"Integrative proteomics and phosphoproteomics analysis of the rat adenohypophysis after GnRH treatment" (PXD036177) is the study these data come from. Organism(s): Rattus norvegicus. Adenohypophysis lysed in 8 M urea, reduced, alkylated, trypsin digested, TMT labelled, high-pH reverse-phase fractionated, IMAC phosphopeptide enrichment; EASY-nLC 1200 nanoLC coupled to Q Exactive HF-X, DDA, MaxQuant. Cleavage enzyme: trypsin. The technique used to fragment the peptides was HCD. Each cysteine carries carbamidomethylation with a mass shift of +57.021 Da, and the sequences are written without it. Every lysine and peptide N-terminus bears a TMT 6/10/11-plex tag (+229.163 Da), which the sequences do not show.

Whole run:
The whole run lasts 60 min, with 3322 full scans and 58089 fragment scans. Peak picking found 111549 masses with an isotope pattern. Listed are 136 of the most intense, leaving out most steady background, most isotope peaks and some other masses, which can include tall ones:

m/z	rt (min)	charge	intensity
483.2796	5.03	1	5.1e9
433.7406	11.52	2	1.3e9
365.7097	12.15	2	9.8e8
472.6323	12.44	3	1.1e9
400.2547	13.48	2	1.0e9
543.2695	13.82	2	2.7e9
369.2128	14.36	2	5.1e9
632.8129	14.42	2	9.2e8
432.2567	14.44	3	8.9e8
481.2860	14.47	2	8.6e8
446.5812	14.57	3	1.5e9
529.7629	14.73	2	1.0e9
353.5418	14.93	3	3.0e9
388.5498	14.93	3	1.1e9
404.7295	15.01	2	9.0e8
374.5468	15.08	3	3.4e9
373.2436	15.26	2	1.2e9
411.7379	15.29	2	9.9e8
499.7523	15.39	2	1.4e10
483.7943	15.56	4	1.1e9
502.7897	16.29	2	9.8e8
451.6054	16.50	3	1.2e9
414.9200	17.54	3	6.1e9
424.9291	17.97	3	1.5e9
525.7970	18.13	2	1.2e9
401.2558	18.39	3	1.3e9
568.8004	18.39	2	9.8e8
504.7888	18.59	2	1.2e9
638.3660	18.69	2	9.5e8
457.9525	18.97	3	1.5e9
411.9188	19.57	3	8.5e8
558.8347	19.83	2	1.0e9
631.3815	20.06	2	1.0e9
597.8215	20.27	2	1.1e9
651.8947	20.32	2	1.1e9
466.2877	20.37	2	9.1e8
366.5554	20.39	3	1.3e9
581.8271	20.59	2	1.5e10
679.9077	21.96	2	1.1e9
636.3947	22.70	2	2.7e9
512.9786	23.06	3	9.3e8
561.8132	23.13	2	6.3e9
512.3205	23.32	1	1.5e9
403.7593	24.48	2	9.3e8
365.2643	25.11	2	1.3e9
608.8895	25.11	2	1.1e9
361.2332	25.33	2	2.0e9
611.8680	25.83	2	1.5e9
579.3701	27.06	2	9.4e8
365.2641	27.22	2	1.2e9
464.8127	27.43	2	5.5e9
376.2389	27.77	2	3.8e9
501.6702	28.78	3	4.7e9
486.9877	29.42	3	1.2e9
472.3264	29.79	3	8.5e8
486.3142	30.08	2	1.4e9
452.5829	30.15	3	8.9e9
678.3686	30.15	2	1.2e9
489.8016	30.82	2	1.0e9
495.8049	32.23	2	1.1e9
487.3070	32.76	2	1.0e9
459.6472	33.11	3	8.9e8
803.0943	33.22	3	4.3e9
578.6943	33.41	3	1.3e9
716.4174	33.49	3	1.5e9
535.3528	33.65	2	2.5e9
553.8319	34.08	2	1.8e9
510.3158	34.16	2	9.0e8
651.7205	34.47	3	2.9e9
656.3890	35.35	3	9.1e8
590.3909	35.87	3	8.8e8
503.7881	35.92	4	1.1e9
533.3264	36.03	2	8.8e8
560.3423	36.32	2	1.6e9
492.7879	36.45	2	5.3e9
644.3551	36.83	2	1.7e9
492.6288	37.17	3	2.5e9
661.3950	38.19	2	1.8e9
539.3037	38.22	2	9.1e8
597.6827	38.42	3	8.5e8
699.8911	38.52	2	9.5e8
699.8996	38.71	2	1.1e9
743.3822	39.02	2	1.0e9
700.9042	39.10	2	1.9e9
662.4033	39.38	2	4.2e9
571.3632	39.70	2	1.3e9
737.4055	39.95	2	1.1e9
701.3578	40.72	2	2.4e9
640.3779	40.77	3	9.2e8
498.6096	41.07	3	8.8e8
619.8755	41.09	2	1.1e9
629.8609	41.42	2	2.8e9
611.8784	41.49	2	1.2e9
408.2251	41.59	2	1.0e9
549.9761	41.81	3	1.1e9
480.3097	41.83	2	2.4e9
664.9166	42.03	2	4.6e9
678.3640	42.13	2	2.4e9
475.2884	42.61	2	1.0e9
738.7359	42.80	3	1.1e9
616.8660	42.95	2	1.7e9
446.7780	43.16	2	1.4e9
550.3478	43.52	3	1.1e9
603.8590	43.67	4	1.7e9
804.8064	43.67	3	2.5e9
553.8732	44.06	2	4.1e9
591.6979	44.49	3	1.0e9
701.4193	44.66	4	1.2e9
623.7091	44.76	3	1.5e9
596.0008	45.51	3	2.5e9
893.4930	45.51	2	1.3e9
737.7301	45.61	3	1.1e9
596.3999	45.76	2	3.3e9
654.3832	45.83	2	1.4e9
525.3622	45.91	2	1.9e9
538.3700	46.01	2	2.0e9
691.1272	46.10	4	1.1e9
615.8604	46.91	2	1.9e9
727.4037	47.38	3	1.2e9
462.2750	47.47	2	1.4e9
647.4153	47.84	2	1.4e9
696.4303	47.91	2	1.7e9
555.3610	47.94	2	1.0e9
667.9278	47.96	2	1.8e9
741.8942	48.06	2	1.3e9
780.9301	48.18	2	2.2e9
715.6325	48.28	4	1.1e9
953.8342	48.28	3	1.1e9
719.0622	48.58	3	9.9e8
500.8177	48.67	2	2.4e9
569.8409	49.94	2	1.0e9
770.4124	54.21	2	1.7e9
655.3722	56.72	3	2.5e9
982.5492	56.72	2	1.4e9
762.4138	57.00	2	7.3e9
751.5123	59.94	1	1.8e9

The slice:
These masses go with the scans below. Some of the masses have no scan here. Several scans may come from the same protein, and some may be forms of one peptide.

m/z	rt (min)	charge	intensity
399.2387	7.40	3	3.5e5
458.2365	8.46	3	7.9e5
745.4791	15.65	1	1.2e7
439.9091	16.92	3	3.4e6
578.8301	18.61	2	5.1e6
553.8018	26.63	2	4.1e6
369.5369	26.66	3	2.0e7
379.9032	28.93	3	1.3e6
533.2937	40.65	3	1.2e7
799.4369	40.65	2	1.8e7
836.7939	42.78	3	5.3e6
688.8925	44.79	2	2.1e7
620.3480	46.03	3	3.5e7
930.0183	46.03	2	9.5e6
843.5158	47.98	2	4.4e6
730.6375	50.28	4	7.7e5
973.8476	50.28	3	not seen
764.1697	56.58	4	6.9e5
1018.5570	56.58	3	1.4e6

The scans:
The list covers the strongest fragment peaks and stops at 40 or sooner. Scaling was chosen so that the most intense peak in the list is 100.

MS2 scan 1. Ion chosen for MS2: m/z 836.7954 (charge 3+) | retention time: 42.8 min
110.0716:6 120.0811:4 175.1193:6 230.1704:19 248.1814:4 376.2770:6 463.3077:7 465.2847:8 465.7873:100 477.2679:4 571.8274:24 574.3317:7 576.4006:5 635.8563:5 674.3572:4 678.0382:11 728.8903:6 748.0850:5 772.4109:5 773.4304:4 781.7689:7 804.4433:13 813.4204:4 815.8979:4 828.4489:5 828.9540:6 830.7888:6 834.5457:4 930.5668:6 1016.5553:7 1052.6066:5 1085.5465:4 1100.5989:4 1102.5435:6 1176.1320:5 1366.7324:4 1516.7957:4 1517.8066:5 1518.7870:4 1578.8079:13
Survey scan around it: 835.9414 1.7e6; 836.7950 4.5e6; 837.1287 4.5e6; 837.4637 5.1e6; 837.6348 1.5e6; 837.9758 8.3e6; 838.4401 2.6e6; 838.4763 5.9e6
Candidate peptides: {"VKEDPDQGESMKPLTF": 0.90}
What each peak is: [(120.0811, "imm F"), (230.1704, "intact tag"), (465.7873, "b4++"), (477.2679, "y4"), (571.8274, "b6++"), (635.8563, "b7++"), (728.8903, "b9++"), (772.4109, "b10++"), (830.7888, "prec-H2O+++"), (930.5668, "b4"), (1016.5553, "b12++"), (1052.6066, "y7"), (1366.7324, "y10"), (1578.8079, "y12")]

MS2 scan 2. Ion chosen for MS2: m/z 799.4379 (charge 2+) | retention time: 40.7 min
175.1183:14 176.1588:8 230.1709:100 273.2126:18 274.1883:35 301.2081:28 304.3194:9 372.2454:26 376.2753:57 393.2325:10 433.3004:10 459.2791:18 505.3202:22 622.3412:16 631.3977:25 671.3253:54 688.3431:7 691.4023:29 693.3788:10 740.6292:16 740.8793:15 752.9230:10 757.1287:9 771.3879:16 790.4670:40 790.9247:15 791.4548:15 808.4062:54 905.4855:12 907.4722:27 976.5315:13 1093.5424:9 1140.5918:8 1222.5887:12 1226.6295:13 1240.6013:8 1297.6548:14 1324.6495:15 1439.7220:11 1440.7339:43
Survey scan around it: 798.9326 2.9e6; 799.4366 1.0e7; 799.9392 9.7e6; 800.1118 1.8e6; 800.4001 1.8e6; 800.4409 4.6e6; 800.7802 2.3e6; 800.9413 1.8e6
Candidate peptides: {"AASYADVWEK": 0.99}
What each peak is: [(230.1709, "intact tag"), (273.2126, "a1"), (301.2081, "b1"), (372.2454, "b2"), (376.2753, "y1"), (459.2791, "b3"), (505.3202, "y2"), (622.3412, "b4"), (691.4023, "y3"), (693.3788, "b5"), (790.4670, "y4"), (790.9247, "prec-NH3++"), (808.4062, "b6"), (907.4722, "b7"), (976.5315, "y6"), (1222.5887, "b9"), (1226.6295, "y8"), (1297.6548, "y9")]

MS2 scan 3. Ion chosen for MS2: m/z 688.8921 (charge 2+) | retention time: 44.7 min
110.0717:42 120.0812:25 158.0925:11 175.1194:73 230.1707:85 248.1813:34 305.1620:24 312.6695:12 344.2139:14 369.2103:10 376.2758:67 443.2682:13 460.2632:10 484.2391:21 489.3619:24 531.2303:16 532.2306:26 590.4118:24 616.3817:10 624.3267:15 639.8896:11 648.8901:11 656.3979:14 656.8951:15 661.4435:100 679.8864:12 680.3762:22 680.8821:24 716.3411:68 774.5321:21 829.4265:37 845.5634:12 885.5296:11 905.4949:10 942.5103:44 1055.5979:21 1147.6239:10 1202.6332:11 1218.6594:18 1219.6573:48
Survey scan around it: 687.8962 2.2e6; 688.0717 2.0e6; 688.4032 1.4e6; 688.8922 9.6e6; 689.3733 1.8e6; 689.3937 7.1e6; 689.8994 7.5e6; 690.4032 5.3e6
Candidate peptides: {"NQEDILLFR": 0.99}
What each peak is: [(120.0812, "imm F"), (158.0925, "y1-NH3"), (175.1194, "y1"), (230.1707, "intact tag"), (305.1620, "y2-NH3"), (344.2139, "b1"), (661.4435, "y5"), (679.8864, "prec-H2O++"), (680.3762, "prec-NH3++"), (680.8821, "prec-NH3++ isotope"), (716.3411, "b4"), (829.4265, "b5"), (942.5103, "b6"), (1055.5979, "b7")]

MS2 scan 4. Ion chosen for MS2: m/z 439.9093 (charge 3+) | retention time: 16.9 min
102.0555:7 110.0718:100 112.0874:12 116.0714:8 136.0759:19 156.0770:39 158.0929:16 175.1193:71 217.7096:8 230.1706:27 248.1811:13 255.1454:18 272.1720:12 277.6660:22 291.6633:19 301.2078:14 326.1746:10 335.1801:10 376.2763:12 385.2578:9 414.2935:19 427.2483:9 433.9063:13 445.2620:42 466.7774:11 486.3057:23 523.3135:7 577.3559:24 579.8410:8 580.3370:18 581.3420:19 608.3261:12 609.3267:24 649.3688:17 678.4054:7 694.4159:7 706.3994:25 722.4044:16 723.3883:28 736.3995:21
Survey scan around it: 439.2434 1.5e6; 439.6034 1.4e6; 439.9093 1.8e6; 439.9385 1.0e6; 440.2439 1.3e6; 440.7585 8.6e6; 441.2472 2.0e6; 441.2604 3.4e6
Candidate peptides: {"ASGHSYTLPR": 0.99}
What each peak is: [(110.0718, "imm H"), (112.0874, "imm R-NH3"), (136.0759, "imm Y"), (158.0929, "y1-NH3"), (175.1193, "y1"), (230.1706, "intact tag"), (255.1454, "y2-NH3"), (272.1720, "y2"), (291.6633, "b4++"), (301.2078, "b1"), (326.1746, "b5-H2O++"), (335.1801, "b5++"), (385.2578, "y3"), (427.2483, "b3-H2O"), (433.9063, "prec-H2O+++"), (445.2620, "b3"), (486.3057, "y4"), (649.3688, "y5"), (736.3995, "y6")]

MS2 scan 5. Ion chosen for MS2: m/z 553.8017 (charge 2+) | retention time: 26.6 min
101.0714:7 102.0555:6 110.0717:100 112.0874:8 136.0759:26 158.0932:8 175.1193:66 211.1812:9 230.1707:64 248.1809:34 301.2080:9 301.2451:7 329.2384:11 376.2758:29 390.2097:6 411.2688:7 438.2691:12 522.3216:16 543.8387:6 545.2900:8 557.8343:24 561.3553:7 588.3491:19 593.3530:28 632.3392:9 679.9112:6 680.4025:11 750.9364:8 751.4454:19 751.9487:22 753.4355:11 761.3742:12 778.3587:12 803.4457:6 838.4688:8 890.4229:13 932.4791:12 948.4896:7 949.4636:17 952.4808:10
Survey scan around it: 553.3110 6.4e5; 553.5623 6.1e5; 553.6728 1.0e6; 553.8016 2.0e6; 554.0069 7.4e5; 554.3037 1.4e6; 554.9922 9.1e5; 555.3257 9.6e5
Candidate peptides: {"VFFGHDR": 0.90}
What each peak is: [(110.0717, "imm H"), (112.0874, "imm R-NH3"), (158.0932, "y1-NH3"), (175.1193, "y1"), (230.1707, "intact tag"), (301.2451, "a1"), (329.2384, "b1"), (545.2900, "prec-NH3++"), (680.4025, "b4"), (778.3587, "y6"), (932.4791, "b6")]

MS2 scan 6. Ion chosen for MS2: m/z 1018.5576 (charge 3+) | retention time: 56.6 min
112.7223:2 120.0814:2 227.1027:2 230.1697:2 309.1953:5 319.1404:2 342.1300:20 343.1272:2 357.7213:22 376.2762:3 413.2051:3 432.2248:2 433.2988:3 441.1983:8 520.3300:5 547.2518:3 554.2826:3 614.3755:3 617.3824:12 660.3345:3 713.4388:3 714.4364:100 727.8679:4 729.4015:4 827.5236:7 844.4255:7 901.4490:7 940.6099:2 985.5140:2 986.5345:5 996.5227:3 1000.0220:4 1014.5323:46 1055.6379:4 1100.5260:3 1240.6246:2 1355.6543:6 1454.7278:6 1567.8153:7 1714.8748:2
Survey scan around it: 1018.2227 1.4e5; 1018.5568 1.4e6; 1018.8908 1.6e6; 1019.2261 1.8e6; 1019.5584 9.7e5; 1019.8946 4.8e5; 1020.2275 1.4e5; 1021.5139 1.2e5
Candidate peptides: {"AEALDDGLPEDVLFGNLDLLPPSGK": 0.99}
What each peak is: [(120.0814, "imm F"), (227.1027, "int PE"), (230.1697, "intact tag"), (309.1953, "y4++"), (319.1404, "int FGN"), (342.1300, "int PED"), (357.7213, "y5++"), (376.2762, "y1"), (432.2248, "int LFGN"), (433.2988, "y2"), (441.1983, "int PEDV"), (520.3300, "y3"), (554.2826, "int PEDVL"), (614.3755, "b4"), (617.3824, "y4"), (714.4364, "y5"), (729.4015, "b5"), (827.5236, "y6"), (844.4255, "b6"), (901.4490, "b7"), (940.6099, "y7"), (986.5345, "a8"), (996.5227, "b8-H2O"), (1014.5323, "b8"), (1055.6379, "y8"), (1240.6246, "b10"), (1355.6543, "b11"), (1454.7278, "b12"), (1567.8153, "b13"), (1714.8748, "b14")]

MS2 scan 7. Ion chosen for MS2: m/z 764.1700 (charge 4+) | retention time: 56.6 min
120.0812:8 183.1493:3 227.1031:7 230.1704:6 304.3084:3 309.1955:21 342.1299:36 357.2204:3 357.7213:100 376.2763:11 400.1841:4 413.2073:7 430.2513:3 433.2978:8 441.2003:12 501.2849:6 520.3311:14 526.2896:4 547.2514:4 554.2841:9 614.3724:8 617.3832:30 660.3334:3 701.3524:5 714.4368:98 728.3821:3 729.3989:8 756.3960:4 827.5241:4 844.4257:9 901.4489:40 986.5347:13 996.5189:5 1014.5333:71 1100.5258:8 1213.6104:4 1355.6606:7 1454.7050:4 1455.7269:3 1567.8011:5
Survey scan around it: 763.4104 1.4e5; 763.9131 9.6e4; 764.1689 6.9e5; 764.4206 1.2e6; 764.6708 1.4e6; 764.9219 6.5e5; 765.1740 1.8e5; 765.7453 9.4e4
The same neutral mass as scan 6, at another charge and at about the same time. Shared peaks include that scan's y1, y2, y3, y4, y4++, y5, y5++ and y6.
Candidate peptides: {"AEALDDGLPEDVLFGNLDLLPPSGK": 0.99}
What each peak is: [(120.0812, "imm F"), (227.1031, "int PE"), (230.1704, "intact tag"), (309.1955, "y4++"), (342.1299, "int PED"), (357.7213, "y5++"), (376.2763, "y1"), (400.1841, "int GNLD"), (430.2513, "b2"), (433.2978, "y2"), (441.2003, "int PEDV"), (501.2849, "b3"), (520.3311, "y3"), (554.2841, "int PEDVL"), (614.3724, "b4"), (617.3832, "y4"), (701.3524, "int PEDVLF"), (714.4368, "y5"), (729.3989, "b5"), (827.5241, "y6"), (844.4257, "b6"), (901.4489, "b7"), (986.5347, "a8"), (996.5189, "b8-H2O"), (1014.5333, "b8"), (1355.6606, "b11"), (1567.8011, "b13")]

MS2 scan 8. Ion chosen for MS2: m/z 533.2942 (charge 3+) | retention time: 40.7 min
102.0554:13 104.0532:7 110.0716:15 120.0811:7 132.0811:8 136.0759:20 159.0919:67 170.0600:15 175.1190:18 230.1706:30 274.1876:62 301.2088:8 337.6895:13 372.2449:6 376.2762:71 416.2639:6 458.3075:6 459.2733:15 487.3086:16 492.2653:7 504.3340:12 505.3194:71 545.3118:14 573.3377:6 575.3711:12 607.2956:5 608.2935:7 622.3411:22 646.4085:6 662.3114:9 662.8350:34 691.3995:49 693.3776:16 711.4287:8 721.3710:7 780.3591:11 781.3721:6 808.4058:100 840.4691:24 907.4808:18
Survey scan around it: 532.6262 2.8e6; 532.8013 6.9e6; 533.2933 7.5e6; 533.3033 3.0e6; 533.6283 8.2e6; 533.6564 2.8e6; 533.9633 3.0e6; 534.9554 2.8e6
Same neutral mass as scan 2, in a different charge state and at about the same time. Shared peaks include scan 2's b3, b4, b5, b6, b7, y1, y2 and y3.
Candidate peptides: {"AASYADVWEK": 0.99}
What each peak is: [(102.0554, "imm E"), (136.0759, "imm Y"), (159.0919, "imm W"), (230.1706, "intact tag"), (301.2088, "b1"), (337.6895, "y3-NH3++"), (372.2449, "b2"), (376.2762, "y1"), (459.2733, "b3"), (487.3086, "y2-H2O"), (505.3194, "y2"), (622.3411, "b4"), (691.3995, "y3"), (693.3776, "b5"), (808.4058, "b6"), (907.4808, "b7")]

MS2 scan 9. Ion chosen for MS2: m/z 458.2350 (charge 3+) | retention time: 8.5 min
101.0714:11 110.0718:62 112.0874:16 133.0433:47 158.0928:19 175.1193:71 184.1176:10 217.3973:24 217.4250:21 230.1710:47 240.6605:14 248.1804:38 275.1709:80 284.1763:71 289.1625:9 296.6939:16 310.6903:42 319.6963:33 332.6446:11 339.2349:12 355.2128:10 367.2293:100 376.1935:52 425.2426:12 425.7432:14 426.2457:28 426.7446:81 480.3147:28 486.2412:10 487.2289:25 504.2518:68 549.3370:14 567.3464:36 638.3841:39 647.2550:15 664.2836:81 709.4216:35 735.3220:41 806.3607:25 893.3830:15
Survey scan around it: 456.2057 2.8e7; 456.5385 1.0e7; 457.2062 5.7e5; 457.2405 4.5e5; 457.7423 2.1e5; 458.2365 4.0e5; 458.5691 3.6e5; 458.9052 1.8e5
Candidate peptides: {"HLSAACQSNR": 0.90}
What each peak is: [(101.0714, "imm Q"), (110.0718, "imm H"), (112.0874, "imm R-NH3"), (133.0433, "imm C(cam)"), (158.0928, "y1-NH3"), (175.1193, "y1"), (184.1176, "b1++"), (230.1710, "intact tag"), (240.6605, "b2++"), (275.1709, "b3-H2O++"), (284.1763, "b3++"), (289.1625, "y2"), (310.6903, "b4-H2O++"), (319.6963, "b4++"), (332.6446, "y5++"), (339.2349, "a1"), (355.2128, "b5++"), (367.2293, "b1"), (376.1935, "y3"), (480.3147, "b2"), (486.2412, "y4-H2O"), (487.2289, "y4-NH3"), (504.2518, "y4"), (549.3370, "b3-H2O"), (567.3464, "b3"), (638.3841, "b4"), (647.2550, "y5-NH3"), (664.2836, "y5"), (709.4216, "b5"), (735.3220, "y6"), (806.3607, "y7"), (893.3830, "y8")]

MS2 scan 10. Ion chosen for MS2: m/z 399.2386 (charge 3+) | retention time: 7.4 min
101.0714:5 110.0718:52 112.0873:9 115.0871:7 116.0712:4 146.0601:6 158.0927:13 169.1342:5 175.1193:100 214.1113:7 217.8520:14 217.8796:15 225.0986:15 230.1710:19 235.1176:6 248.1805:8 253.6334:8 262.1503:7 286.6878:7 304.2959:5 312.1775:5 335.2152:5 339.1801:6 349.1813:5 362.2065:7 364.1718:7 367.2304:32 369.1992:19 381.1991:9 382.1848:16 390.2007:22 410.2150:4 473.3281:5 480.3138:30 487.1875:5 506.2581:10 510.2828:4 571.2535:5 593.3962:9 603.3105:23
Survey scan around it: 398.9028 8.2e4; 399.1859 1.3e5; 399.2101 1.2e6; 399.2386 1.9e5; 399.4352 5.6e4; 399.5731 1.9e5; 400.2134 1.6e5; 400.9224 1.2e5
Candidate peptides: {"HLIPHGHR": 0.99}
What each peak is: [(110.0718, "imm H"), (112.0873, "imm R-NH3"), (158.0927, "y1-NH3"), (175.1193, "y1"), (230.1710, "intact tag"), (235.1176, "int PH"), (253.6334, "y4++"), (312.1775, "y2"), (367.2304, "b1"), (369.1992, "y3"), (480.3138, "b2"), (506.2581, "y4"), (593.3962, "b3"), (603.3105, "y5")]

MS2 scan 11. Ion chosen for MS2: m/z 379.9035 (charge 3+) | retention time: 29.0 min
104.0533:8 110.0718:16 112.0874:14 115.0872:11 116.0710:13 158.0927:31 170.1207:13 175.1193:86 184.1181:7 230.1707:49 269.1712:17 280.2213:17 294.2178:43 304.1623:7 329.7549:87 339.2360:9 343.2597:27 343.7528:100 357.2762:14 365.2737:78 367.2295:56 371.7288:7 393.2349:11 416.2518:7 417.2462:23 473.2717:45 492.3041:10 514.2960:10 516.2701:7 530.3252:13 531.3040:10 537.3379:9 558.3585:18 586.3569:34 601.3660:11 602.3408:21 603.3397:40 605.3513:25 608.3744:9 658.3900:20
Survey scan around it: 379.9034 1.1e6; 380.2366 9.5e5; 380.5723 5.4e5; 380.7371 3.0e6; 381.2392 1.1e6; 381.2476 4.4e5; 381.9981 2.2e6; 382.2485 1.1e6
Candidate peptides: {"HLGALLER": 0.99}
What each peak is: [(110.0718, "imm H"), (112.0874, "imm R-NH3"), (158.0927, "y1-NH3"), (175.1193, "y1"), (184.1181, "b1++"), (230.1707, "intact tag"), (269.1712, "b3++"), (304.1623, "y2"), (339.2360, "a1"), (367.2295, "b1"), (417.2462, "y3"), (530.3252, "y4"), (537.3379, "b3"), (601.3660, "y5"), (608.3744, "b4"), (658.3900, "y6")]

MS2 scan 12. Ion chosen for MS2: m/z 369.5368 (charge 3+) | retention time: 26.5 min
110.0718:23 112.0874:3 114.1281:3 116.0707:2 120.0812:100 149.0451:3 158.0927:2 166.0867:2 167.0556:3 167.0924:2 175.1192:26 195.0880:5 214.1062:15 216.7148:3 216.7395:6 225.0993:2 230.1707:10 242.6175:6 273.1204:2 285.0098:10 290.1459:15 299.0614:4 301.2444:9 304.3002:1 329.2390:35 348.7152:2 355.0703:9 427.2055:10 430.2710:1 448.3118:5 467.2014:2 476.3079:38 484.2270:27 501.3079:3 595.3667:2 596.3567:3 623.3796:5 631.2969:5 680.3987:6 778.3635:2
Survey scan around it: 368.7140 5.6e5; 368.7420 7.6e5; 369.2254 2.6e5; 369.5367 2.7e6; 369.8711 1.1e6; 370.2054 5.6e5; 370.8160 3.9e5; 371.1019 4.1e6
Same neutral mass as scan 5, at another charge and at about the same time. Shared peaks include that scan's b1, b4, y1 and y6.
Candidate peptides: {"VFFGHDR": 0.99}
What each peak is: [(110.0718, "imm H"), (112.0874, "imm R-NH3"), (120.0812, "imm F"), (158.0927, "y1-NH3"), (167.0924, "int GH-CO"), (175.1192, "y1"), (195.0880, "int GH"), (214.1062, "y3++"), (230.1707, "intact tag"), (242.6175, "y4++"), (273.1204, "y2-NH3"), (290.1459, "y2"), (301.2444, "a1"), (329.2390, "b1"), (427.2055, "y3"), (448.3118, "a2"), (467.2014, "y4-NH3"), (476.3079, "b2"), (484.2270, "y4"), (623.3796, "b3"), (631.2969, "y5"), (680.3987, "b4"), (778.3635, "y6")]

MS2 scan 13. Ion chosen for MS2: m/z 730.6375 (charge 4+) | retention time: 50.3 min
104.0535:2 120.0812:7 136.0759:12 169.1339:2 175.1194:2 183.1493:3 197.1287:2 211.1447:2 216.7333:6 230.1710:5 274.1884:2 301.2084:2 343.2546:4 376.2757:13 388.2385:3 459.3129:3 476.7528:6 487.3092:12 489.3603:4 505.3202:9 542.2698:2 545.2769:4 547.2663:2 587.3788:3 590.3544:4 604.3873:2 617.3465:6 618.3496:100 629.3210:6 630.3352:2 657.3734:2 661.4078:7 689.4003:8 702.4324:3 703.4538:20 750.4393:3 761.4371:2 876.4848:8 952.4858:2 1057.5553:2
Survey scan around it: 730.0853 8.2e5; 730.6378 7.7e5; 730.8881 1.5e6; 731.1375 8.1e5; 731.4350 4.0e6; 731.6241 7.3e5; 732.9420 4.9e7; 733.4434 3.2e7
Candidate peptides: {"IPFYGSYTEM(+15.99)DPVIIASEGVEK": 0.90}
What each peak is: [(104.0535, "imm M"), (120.0812, "imm F"), (136.0759, "imm Y"), (230.1710, "intact tag"), (343.2546, "b1"), (376.2757, "y1"), (487.3092, "y2-H2O"), (505.3202, "y2"), (587.3788, "b3"), (604.3873, "y3"), (661.4078, "y4"), (750.4393, "b4"), (876.4848, "b6-H2O"), (1057.5553, "b7")]

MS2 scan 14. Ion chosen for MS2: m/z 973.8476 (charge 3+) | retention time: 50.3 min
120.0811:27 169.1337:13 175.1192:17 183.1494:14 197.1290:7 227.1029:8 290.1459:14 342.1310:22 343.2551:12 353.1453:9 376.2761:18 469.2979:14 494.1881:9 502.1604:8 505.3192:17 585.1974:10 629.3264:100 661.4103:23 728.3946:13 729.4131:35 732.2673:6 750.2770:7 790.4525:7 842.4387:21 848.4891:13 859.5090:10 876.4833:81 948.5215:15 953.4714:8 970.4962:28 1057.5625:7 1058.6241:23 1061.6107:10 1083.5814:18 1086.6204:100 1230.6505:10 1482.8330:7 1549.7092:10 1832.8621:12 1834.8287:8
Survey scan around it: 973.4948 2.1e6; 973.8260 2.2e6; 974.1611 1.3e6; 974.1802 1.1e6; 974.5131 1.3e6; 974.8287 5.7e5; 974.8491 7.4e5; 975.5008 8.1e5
Same neutral mass as scan 13, in a different charge state and at about the same time. Recurring here: that scan's b1, b7, y1, y2 and y4.
Candidate peptides: {"IPFYGSYTEM(+15.99)DPVIIASEGVEK": 0.90}
What each peak is: [(120.0811, "imm F"), (343.2551, "b1"), (376.2761, "y1"), (505.3192, "y2"), (661.4103, "y4"), (790.4525, "y5"), (876.4833, "b6-H2O"), (948.5215, "y7"), (1057.5625, "b7"), (1061.6107, "y8"), (1549.7092, "b11")]

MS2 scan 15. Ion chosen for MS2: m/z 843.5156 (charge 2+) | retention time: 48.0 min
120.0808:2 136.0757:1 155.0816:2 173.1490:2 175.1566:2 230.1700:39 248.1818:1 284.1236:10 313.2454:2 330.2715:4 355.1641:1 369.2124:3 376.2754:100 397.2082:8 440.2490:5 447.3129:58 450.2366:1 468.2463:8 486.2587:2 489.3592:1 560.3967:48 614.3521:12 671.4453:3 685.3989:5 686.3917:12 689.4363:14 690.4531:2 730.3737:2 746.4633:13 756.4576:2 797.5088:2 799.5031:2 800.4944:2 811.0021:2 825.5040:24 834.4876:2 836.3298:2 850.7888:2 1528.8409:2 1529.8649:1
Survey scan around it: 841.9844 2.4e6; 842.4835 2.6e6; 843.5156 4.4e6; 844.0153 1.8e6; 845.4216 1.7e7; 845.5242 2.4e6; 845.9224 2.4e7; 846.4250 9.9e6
Candidate peptides: no confident match

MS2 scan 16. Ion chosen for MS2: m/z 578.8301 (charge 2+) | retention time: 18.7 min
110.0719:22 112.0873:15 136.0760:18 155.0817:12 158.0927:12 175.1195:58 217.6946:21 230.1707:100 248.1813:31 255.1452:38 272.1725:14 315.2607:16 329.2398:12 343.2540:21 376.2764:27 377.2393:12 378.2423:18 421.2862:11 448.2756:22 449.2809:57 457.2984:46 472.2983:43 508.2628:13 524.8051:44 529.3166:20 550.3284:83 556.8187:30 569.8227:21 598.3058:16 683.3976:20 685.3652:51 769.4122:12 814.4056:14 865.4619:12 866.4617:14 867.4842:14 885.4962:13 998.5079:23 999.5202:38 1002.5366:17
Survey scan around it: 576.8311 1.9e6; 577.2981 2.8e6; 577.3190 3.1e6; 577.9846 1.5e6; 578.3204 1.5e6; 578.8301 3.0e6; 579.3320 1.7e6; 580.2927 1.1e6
Candidate peptides: {"IEPGASTPR": 0.95}
What each peak is: [(112.0873, "imm R-NH3"), (158.0927, "y1-NH3"), (175.1195, "y1"), (230.1707, "intact tag"), (255.1452, "y2-NH3"), (272.1725, "y2"), (315.2607, "a1"), (343.2540, "b1"), (472.2983, "b2"), (569.8227, "prec-H2O++"), (685.3652, "y7"), (814.4056, "y8"), (867.4842, "b7-H2O"), (885.4962, "b7")]

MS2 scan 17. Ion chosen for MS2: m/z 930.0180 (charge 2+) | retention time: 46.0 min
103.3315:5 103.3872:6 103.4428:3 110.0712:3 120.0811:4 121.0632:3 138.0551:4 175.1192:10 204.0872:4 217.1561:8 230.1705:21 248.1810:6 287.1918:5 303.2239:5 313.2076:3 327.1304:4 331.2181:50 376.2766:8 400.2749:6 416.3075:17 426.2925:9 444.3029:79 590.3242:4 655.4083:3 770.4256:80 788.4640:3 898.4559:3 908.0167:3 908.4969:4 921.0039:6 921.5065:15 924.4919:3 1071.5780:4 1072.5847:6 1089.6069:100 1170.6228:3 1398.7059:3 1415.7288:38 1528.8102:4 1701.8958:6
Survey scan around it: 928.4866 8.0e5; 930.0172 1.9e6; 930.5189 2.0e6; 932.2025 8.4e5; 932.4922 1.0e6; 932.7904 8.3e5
Candidate peptides: {"TIPNDPGFVVTLSNR": 0.99}
What each peak is: [(120.0811, "imm F"), (175.1192, "y1"), (230.1705, "intact tag"), (303.2239, "a1"), (327.1304, "int PND"), (331.2181, "b1"), (416.3075, "a2"), (426.2925, "b2-H2O"), (444.3029, "b2"), (590.3242, "y5"), (770.4256, "b5"), (788.4640, "y7"), (921.0039, "prec-H2O++"), (921.5065, "prec-NH3++"), (924.4919, "b7"), (1071.5780, "b8"), (1072.5847, "y10-NH3"), (1089.6069, "y10"), (1398.7059, "y13-NH3"), (1415.7288, "y13"), (1528.8102, "y14")]

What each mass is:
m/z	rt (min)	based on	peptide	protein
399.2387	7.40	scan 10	HLIPHGHR	Ralgps2
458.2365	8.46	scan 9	HLSAACQSNR	Ralgps2
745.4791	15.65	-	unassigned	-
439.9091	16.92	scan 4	ASGHSYTLPR	Upf3b
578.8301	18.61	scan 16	IEPGASTPR	Ralgps2
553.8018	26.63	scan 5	VFFGHDR	Trappc8
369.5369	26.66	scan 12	VFFGHDR	Trappc8
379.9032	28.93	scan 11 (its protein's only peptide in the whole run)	HLGALLER	Dnaaf5 (rests on one peptide)
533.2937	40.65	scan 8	AASYADVWEK	Glt8d1
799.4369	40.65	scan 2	AASYADVWEK	Glt8d1
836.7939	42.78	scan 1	VKEDPDQGESMKPLTF	Glt8d1
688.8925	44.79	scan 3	NQEDILLFR	Upf3b
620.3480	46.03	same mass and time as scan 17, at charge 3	TIPNDPGFVVTLSNR	Usp7
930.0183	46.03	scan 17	TIPNDPGFVVTLSNR	Usp7
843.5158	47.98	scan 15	unassigned	-
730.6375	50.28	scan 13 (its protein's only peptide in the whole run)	IPFYGSYTEM(+15.99)DPVIIASEGVEK	Srp54 (rests on one peptide)
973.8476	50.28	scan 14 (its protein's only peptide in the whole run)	IPFYGSYTEM(+15.99)DPVIIASEGVEK	Srp54 (rests on one peptide)
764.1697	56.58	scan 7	AEALDDGLPEDVLFGNLDLLPPSGK	Ccar2
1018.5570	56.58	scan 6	AEALDDGLPEDVLFGNLDLLPPSGK	Ccar2

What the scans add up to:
- Scans 1, 2 and 8: 2 peptides of Glycosyltransferase 8 domain-containing protein 1 (Glt8d1, Q6AYF6). These scans cover residues 137-152 and 339-348 of its 371 residues.
- Scans 3 and 4: 2 peptides of UPF3B, regulator of nonsense mediated mRNA decay (Upf3b, A0A0U1RRP3). These scans cover residues 103-111 and 314-323 of its 485 residues.
- Scans 9, 10 and 16: 3 peptides of Ral GEF with PH domain and SH3 binding motif 2 (Ralgps2, A0A0G2JTI5). These scans cover residues 284-292, 332-339 and 563-572 of its 605 residues.